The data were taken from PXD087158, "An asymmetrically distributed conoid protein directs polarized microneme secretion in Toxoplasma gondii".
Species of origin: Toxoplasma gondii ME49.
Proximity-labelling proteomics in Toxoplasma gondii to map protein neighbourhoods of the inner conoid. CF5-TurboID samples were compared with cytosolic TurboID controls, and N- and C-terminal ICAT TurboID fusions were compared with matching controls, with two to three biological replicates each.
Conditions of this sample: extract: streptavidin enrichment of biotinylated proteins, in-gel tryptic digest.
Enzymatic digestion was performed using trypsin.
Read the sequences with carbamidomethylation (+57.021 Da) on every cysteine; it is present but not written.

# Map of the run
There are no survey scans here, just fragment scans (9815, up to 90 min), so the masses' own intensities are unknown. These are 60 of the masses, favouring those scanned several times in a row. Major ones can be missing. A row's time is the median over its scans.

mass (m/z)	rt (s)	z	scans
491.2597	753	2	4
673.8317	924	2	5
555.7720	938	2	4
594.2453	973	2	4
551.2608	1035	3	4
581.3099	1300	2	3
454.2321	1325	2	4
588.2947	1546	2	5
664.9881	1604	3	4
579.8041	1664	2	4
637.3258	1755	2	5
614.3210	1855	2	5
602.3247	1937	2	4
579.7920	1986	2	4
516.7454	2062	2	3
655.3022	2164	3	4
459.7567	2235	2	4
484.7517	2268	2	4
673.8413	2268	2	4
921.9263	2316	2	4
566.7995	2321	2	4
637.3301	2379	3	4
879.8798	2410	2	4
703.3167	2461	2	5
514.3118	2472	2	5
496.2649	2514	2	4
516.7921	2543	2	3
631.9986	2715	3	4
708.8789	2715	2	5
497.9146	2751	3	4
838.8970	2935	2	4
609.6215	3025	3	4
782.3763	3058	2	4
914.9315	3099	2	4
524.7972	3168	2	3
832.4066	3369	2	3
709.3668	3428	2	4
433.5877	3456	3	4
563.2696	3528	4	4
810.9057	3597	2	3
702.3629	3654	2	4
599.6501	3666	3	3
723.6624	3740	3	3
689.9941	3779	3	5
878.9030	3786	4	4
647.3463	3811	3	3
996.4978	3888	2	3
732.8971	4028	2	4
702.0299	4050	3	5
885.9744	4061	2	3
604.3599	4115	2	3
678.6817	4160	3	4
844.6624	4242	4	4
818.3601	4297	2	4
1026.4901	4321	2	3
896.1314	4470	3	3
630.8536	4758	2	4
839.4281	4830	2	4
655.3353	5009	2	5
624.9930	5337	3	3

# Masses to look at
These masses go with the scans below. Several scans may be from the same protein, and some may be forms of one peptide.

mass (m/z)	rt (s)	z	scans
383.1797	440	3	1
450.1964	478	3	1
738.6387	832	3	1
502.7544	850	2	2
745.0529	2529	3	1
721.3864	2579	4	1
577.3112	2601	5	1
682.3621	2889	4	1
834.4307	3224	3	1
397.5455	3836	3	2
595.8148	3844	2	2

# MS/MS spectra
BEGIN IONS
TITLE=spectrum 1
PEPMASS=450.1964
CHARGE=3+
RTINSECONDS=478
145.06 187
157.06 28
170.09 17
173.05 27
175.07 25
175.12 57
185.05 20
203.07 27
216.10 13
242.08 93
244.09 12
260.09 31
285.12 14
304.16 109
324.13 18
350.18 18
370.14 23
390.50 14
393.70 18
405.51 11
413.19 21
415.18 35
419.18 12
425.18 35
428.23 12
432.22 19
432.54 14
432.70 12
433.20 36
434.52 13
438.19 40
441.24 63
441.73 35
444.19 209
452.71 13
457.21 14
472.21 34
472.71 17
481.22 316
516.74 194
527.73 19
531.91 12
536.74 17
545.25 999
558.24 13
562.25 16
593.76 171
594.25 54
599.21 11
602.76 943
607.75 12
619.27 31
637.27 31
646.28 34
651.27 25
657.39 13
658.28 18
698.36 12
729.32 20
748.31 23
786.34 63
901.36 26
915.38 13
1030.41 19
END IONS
Peak annotations: 545.25 [y10++], 602.76 [y11++], 481.22 [y8++], 444.19 [p-H2O+++], 516.74 [y9++], 145.06 [b2+], 593.76 [y11-H2O++], 304.16 [y2+], 242.08 [b3-H2O+], 175.12 [y1+], 594.25 [y11-NH3++], 433.20 [y3+], 472.21 [y8-H2O++], 646.28 [y12++], 637.27 [y12-H2O++], 619.27 [y5+], 260.09 [b3+], 203.07 [internal SD], 173.05 [internal DG], 175.07 [internal SD-CO], 748.31 [y6+], 370.14 [b5-H2O+], 185.05 [internal SD-H2O], 472.71 [y8-NH3++], 536.74 [y10-NH3++], 562.25 [y4+], 452.71 [y7++], 244.09 [internal DGA]
ID: GSDGAGREGEEER
Estimated confidence: almost certain, 99%
Not ruled out: -
Protein: AP2 domain transcription factor AP2XI-2 (AP2XI2, A0A125YJB8)

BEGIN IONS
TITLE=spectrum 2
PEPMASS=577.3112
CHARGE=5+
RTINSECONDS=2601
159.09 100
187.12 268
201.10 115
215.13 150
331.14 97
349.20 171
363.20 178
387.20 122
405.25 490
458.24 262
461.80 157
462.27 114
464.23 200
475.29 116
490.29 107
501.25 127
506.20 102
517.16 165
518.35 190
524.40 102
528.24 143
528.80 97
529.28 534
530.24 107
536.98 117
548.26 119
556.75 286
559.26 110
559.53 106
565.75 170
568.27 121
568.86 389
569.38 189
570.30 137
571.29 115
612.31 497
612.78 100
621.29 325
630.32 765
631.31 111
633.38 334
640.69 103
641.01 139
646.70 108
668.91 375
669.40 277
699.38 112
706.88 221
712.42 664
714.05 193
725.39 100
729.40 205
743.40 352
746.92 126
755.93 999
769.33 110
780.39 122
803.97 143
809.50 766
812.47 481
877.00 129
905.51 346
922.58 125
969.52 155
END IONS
Peak annotations: 755.93 [y14++], 809.50 [y7+], 630.32 [b6+], 712.42 [y13++], 529.28 [b5+], 612.31 [b6-H2O+], 405.25 [y7++], 812.47 [y15++], 568.86 [y10++], 668.91 [y12++], 743.40 [b7+], 905.51 [y17++], 633.38 [y11++], 621.29 [b12-H2O++], 458.24 [b4+], 464.23 [b9-H2O++], 714.05 [y20+++], 518.35 [y9++], 363.20 [b7-H2O++], 461.80 [y8++], 803.97 [y15-NH3++], 877.00 [y16++], 746.92 [y14-H2O++], 922.58 [y8+], 387.20 [b3+], 475.29 [y13+++], 646.70 [y18+++], 725.39 [b7-H2O+]
ID: RTEAATLSDQGELSSAETLLPPSKRPK
Estimated confidence: almost certain, 99%
Not ruled out: -
Protein: AP2 domain transcription factor AP2XI-2 (AP2XI2, A0A125YJB8)

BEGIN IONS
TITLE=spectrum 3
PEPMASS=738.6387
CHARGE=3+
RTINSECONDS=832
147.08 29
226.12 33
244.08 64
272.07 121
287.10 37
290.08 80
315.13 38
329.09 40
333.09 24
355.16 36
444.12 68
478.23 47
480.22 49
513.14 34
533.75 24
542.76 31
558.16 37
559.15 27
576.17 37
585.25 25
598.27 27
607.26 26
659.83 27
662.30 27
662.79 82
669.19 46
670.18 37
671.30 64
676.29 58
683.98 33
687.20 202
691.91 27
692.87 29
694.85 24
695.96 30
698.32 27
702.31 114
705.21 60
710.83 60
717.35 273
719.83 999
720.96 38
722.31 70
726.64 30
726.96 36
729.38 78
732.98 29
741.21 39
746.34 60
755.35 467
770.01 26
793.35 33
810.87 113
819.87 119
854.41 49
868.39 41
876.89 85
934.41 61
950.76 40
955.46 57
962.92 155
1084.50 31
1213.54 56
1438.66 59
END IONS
Peak annotations: 719.83 [y13++], 755.35 [y14++], 717.35 [y7+], 687.20 [b6-H2O+], 962.92 [y18++], 272.07 [b2-H2O+], 819.87 [y15++], 810.87 [y15-H2O++], 876.89 [y16++], 662.79 [y12-NH3++], 290.08 [b2+], 722.31 [internal PQEETH], 444.12 [b4-H2O+], 671.30 [y12++], 934.41 [y17++], 705.21 [b6+], 746.34 [y14-H2O++], 710.83 [y13-H2O++], 1438.66 [y13+], 955.46 [y9+], 1213.54 [y11+], 854.41 [y8+], 478.23 [y9++], 868.39 [y16-NH3++], 329.09 [b3-H2O+], 315.13 [internal NEA], 558.16 [b5-H2O+], 287.10 [internal GDN], 576.17 [b5+], 355.16 [internal PQE], 226.12 [internal PQ], 1084.50 [y10+], 542.76 [y10++], 559.15 [b5-NH3+], 598.27 [y11-H2O++], 662.30 [y12-H2O++], 585.25 [internal PQEET], 333.09 [internal CGD], 533.75 [y10-H2O++]
ID: ECGDNEAPQEETHPESGTAR
Estimated confidence: almost certain, 99%
Not ruled out: -
Protein: AP2 domain transcription factor AP2XI-2 (AP2XI2, A0A125YJB8)

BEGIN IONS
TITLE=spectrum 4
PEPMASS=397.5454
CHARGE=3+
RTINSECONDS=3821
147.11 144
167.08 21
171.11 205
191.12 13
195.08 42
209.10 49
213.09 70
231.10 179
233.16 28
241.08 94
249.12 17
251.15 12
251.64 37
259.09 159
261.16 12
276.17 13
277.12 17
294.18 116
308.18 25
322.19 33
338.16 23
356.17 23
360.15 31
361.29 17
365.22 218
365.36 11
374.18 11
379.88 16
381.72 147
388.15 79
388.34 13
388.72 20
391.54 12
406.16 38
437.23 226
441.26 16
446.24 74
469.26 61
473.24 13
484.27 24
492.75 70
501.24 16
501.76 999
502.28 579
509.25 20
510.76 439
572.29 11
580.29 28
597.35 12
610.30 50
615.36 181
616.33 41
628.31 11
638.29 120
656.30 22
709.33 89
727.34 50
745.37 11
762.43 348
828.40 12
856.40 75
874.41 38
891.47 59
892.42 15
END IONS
Peak annotations: 501.76 [y8-H2O++], 502.28 [y4+], 510.76 [y8++], 762.43 [y6+], 437.23 [y7-H2O++], 365.22 [y3+], 171.11 [b2+], 615.36 [y5+], 231.10 [internal EE-CO], 259.09 [internal EE], 381.72 [y6++], 147.11 [y1+], 294.18 [y2+], 241.08 [internal EE-H2O], 388.15 [internal EEF-H2O], 446.24 [y7++], 469.26 [internal FLHA], 891.47 [y7+], 209.10 [internal HA], 406.16 [internal EEF], 251.64 [y4++], 322.19 [internal LHA], 233.16 [internal FL-CO], 308.18 [y5++], 484.27 [y4-H2O+], 356.17 [internal HAF], 277.12 [internal EF], 249.12 [internal EF-CO], 276.17 [y2-H2O+], 261.16 [internal FL], 391.54 [p-H2O+++], 251.15 [internal LH]
ID: GIEEFLHAFK
Estimated confidence: almost certain, 99%
Not ruled out: -
Protein: AP2 domain transcription factor AP2XI-2 (AP2XI2, A0A125YJB8)

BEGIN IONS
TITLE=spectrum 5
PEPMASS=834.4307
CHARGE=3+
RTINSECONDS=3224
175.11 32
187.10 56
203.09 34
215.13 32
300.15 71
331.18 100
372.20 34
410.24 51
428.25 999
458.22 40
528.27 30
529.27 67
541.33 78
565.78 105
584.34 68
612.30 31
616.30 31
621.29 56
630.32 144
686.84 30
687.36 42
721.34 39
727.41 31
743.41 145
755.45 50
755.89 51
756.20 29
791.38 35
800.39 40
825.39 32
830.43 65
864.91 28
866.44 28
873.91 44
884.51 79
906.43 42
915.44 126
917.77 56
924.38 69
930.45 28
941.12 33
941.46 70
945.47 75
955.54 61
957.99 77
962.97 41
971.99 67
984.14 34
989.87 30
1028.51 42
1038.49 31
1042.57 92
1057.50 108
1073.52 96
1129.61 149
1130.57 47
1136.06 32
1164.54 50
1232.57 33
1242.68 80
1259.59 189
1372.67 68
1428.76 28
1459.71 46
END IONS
Compared with scan 2, the neutral mass is about 381.25 Da lighter. The peaks in common include scan 2's b5+, b6+ and b7+. Moved by the same mass: scan 2's y7+ to 428.25 (y4+ here), y8+ to 541.33 (y5+ here).
Peak annotations: 428.25 [y4+], 1259.59 [b12+], 1129.61 [y11+], 743.41 [b7+], 630.32 [b6+], 565.78 [b11++], 1073.52 [b10+], 1042.57 [y10+], 1242.68 [y12+], 884.51 [y8+], 541.33 [y5+], 945.47 [b9+], 300.15 [internal GEL], 1372.67 [b13+], 529.27 [b5+], 955.54 [y9+], 621.29 [b12-H2O++], 410.24 [y4-H2O+], 1459.71 [b14+], 873.91 [b17++], 1028.51 [b20-H2O++], 800.39 [b16-H2O++], 721.34 [b14-H2O++], 372.20 [b7++], 686.84 [b13++], 1428.76 [y14+], 864.91 [b17-H2O++]
ID: RTEAATLSDQGELSSAETLLPPSK
Estimated confidence: almost certain, 99%
Not ruled out: -
Protein: AP2 domain transcription factor AP2XI-2 (AP2XI2, A0A125YJB8)

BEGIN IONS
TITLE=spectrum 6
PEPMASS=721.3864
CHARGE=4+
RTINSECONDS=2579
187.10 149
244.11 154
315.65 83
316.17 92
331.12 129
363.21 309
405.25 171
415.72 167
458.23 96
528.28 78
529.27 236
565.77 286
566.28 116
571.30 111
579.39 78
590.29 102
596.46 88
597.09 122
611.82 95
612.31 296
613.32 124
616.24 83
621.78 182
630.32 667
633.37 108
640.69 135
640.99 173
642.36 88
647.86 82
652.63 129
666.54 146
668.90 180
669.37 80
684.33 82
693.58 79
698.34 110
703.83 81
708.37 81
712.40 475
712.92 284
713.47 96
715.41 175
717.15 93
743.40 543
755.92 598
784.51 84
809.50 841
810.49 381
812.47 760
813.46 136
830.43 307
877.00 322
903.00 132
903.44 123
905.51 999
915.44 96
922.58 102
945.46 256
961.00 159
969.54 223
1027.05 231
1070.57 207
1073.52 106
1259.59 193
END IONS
The same neutral mass as scan 2, in a different charge state and at about the same time. Recurring here: that scan's b7+, y7+, y7++, y8+, y12++, y15++, y16++ and y17++.
Peak annotations: 905.51 [y17++], 809.50 [y7+], 812.47 [y15++], 630.32 [b6+], 743.40 [b7+], 877.00 [y16++], 612.31 [b6-H2O+], 565.77 [b11++], 945.46 [b9+], 529.27 [b5+], 1027.05 [y19++], 969.54 [y18++], 1070.57 [y20++], 1259.59 [b12+], 621.78 [b12-NH3++], 668.90 [y12++], 405.25 [y7++], 415.72 [b8++], 331.12 [internal SDQ], 1073.52 [b10+], 922.58 [y8+], 458.23 [b4+], 915.44 [b18-H2O++]
ID: RTEAATLSDQGELSSAETLLPPSKRPK
Estimated confidence: almost certain, 99%
Not ruled out: -
Protein: AP2 domain transcription factor AP2XI-2 (AP2XI2, A0A125YJB8)

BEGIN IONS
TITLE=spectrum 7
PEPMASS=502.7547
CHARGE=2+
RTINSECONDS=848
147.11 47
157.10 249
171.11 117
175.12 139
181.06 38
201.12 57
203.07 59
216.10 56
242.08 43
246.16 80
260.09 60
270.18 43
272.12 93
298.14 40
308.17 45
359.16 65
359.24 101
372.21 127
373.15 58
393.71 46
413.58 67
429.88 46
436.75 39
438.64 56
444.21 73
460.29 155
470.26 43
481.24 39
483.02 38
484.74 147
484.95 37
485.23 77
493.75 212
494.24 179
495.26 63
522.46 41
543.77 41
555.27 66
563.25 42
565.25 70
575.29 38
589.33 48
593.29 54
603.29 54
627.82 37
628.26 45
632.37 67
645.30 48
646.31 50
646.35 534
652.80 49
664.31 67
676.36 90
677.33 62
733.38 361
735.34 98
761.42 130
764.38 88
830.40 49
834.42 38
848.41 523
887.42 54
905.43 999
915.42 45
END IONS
Peak annotations: 905.43 [y9+], 646.35 [y6+], 848.41 [y8+], 733.38 [y7+], 157.10 [b2+], 493.75 [p-H2O++], 494.24 [p-NH3++], 460.29 [y4+], 175.12 [y1+], 359.24 [y3+], 272.12 [b3+], 246.16 [y2+], 444.21 [y9-H2O++], 359.16 [b4+], 260.09 [internal GDS], 203.07 [internal DS], 887.42 [y9-H2O+], 589.33 [y5+], 628.26 [b7-H2O+], 242.08 [internal GDS-H2O]
ID: VGDSGETLAR
Estimated confidence: almost certain, 99%
Not ruled out: -
Protein: AP2 domain transcription factor AP2XI-2 (AP2XI2, A0A125YJB8)

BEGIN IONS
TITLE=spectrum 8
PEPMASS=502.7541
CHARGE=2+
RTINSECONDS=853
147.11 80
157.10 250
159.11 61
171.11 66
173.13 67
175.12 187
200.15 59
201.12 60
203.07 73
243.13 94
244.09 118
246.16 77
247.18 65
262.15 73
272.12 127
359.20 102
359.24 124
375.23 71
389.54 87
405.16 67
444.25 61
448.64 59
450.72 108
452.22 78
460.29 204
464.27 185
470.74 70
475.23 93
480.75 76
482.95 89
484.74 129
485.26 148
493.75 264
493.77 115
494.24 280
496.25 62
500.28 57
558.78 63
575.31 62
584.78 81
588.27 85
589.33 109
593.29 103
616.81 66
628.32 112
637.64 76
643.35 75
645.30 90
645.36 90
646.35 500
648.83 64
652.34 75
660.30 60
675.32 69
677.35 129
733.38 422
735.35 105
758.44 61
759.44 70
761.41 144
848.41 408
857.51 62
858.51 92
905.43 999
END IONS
The same precursor as scan 7 and at about the same time. The peaks in common include that scan's y2+, y3+, y4+, y5+, y6+, y7+, y8+ and y9+.
Peak annotations: 905.43 [y9+], 646.35 [y6+], 733.38 [y7+], 848.41 [y8+], 494.24 [p-NH3++], 493.75 [p-H2O++], 157.10 [b2+], 460.29 [y4+], 175.12 [y1+], 272.12 [b3+], 359.24 [y3+], 589.33 [y5+], 246.16 [y2+], 203.07 [internal DS]
ID: VGDSGETLAR
Estimated confidence: almost certain, 99%
Not ruled out: -
Protein: AP2 domain transcription factor AP2XI-2 (AP2XI2, A0A125YJB8)

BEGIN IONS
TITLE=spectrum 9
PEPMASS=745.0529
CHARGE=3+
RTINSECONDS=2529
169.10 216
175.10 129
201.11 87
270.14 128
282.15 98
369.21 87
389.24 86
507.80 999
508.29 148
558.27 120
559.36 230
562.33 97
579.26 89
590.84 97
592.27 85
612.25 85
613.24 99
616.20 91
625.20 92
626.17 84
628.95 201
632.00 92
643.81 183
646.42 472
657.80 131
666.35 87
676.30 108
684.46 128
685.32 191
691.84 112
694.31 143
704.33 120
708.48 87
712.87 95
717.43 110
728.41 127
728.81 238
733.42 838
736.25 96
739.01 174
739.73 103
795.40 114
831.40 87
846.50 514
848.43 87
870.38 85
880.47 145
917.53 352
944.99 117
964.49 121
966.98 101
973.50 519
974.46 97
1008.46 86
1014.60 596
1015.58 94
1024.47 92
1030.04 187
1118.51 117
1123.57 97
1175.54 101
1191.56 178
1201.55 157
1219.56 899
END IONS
Peak annotations: 507.80 [y10++], 1219.56 [b13+], 733.42 [y7+], 1014.60 [y10+], 973.50 [y20++], 846.50 [y8+], 559.36 [y5+], 169.10 [internal PA], 685.32 [b15-H2O++], 1030.04 [y21++], 1191.56 [a13+], 1201.55 [b13-H2O+], 880.47 [y18++], 270.14 [b3-H2O+], 964.49 [y20-H2O++], 1118.51 [b12+], 944.99 [y19++], 974.46 [b10+]
ID: SSLGEGERGTSGTPALSSGILTR
Estimated confidence: almost certain, 99%
Not ruled out: -
Protein: AP2 domain transcription factor AP2XI-2 (AP2XI2, A0A125YJB8)

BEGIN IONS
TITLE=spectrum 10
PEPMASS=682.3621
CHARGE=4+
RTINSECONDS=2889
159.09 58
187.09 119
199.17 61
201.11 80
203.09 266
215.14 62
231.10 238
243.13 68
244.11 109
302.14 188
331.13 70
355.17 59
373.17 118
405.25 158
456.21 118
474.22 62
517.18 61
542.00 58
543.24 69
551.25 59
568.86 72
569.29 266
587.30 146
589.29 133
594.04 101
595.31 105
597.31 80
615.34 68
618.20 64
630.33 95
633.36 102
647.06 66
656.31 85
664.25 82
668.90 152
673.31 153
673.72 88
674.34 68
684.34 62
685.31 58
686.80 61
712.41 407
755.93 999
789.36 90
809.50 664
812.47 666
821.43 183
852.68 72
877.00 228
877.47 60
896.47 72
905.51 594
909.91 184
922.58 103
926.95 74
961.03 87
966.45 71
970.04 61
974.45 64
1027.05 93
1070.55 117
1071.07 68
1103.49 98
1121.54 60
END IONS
Relative to scan 6, the neutral mass is about 156.10 Da lighter. Shared peaks include that scan's y7++, y8+, y12++, y15++, y16++, y17++, y19++ and y20++. Shifted by that mass: scan 6's b5+ to 373.17 (b4+ here), b6+ to 474.22 (b5+ here), b7+ to 587.30 (b6+ here), b9+ to 789.36 (b8+ here), b12+ to 1103.49 (b11+ here).
Peak annotations: 755.93 [y14++], 812.47 [y15++], 809.50 [y7+], 905.51 [y17++], 712.41 [y13++], 569.29 [b6-H2O+], 231.10 [b2+], 877.00 [y16++], 405.25 [y7++], 668.90 [y12++], 587.30 [b6+], 373.17 [b4+], 456.21 [b5-H2O+], 1070.55 [y20++], 922.58 [y8+], 1103.49 [b11+], 1027.05 [y19++], 789.36 [b8+], 961.03 [y18-NH3++], 656.31 [b7-H2O+], 568.86 [y10++], 674.34 [b7+], 974.45 [b10+], 215.14 [internal TL], 474.22 [b5+], 542.00 [y15+++]
ID: TEAATLSDQGELSSAETLLPPSKRPK
Estimated confidence: almost certain, 99%
Not ruled out: -
Protein: AP2 domain transcription factor AP2XI-2 (AP2XI2, A0A125YJB8)

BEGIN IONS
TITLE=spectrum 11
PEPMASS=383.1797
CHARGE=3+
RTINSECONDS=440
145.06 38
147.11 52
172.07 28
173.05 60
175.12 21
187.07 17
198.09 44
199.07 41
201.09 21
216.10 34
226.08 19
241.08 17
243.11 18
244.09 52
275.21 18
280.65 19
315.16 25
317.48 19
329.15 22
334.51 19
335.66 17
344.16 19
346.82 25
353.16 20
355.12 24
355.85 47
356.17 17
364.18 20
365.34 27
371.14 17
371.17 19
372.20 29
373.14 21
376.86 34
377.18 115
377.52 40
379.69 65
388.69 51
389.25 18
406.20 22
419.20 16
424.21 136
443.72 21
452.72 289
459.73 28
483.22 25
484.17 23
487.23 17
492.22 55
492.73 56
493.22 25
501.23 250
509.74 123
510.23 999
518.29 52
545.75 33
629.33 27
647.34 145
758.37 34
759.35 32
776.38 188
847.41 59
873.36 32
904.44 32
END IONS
Peak annotations: 510.23 [y9++], 452.72 [y8++], 501.23 [y9-H2O++], 776.38 [y6+], 647.34 [y5+], 424.21 [y7++], 377.18 [p-H2O+++], 379.69 [y6-H2O++], 173.05 [internal N[+0.9840]G], 847.41 [y7+], 518.29 [y4+], 244.09 [b3+], 147.11 [y1+], 388.69 [y6++], 145.06 [internal N[+0.9840]G-CO], 216.10 [a3+], 758.37 [y6-H2O+], 545.75 [y10++], 759.35 [y6-NH3+], 904.44 [y8+], 629.33 [y5-H2O+], 315.16 [y5-H2O++], 355.12 [b5-NH3+], 373.14 [internal EEN], 201.09 [internal AE], 443.72 [y8-H2O++], 226.08 [b3-H2O+], 275.21 [y2+], 389.25 [y3+], 187.07 [internal AN[+0.9840]]
ID: GAN[+0.9840]GAEEENKK
Estimated confidence: almost certain, 98%
Not ruled out: -
Protein: AP2 domain transcription factor AP2XI-2 (AP2XI2, A0A125YJB8)

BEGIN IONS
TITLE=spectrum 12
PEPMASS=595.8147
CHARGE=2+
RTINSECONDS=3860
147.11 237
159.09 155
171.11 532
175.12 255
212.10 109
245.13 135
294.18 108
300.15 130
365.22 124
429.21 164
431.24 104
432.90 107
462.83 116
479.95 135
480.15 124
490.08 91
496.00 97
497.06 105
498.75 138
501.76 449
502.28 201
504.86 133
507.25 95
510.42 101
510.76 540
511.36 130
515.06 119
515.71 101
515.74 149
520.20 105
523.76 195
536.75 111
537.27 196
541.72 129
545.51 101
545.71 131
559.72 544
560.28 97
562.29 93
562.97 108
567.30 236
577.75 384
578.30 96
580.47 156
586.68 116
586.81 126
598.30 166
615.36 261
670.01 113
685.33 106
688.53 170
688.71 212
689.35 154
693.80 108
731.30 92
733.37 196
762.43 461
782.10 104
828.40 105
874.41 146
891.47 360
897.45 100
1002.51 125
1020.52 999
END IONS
The same neutral mass as scan 4, at another charge. Shared peaks include that scan's y1+, y2+, y3+, y4+, y5+, y6+, y7+ and y8++.
Peak annotations: 1020.52 [y8+], 510.76 [y8++], 171.11 [b2+], 762.43 [y6+], 501.76 [y8-H2O++], 891.47 [y7+], 615.36 [y5+], 147.11 [y1+], 567.30 [y9++], 502.28 [y4+], 689.35 [b6+], 300.15 [b3+], 586.81 [p-H2O++], 1002.51 [y8-H2O+], 365.22 [y3+], 294.18 [y2+], 897.45 [b8+]
ID: GIEEFLHAFK
Estimated confidence: almost certain, 99%
Not ruled out: -
Protein: AP2 domain transcription factor AP2XI-2 (AP2XI2, A0A125YJB8)

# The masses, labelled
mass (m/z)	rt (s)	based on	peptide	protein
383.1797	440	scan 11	GAN[+0.9840]GAEEENKK	AP2XI2
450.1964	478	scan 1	GSDGAGREGEEER	AP2XI2
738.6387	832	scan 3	ECGDNEAPQEETHPESGTAR	AP2XI2
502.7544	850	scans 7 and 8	VGDSGETLAR	AP2XI2
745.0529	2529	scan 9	SSLGEGERGTSGTPALSSGILTR	AP2XI2
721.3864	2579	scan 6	RTEAATLSDQGELSSAETLLPPSKRPK	AP2XI2
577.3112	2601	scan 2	RTEAATLSDQGELSSAETLLPPSKRPK	AP2XI2
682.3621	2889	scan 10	TEAATLSDQGELSSAETLLPPSKRPK	AP2XI2
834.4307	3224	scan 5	RTEAATLSDQGELSSAETLLPPSK	AP2XI2
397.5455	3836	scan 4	GIEEFLHAFK	AP2XI2
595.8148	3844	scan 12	GIEEFLHAFK	AP2XI2

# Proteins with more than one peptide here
- Scans 1, 2, 3, 4, 5, 6, 7, 8, 9, 10, 11 and 12: 9 peptides of AP2 domain transcription factor AP2XI-2 (AP2XI2, A0A125YJB8). These scans cover residues 907-919, 938-960, 974-1024 and 1027-1053 of its 2243 residues.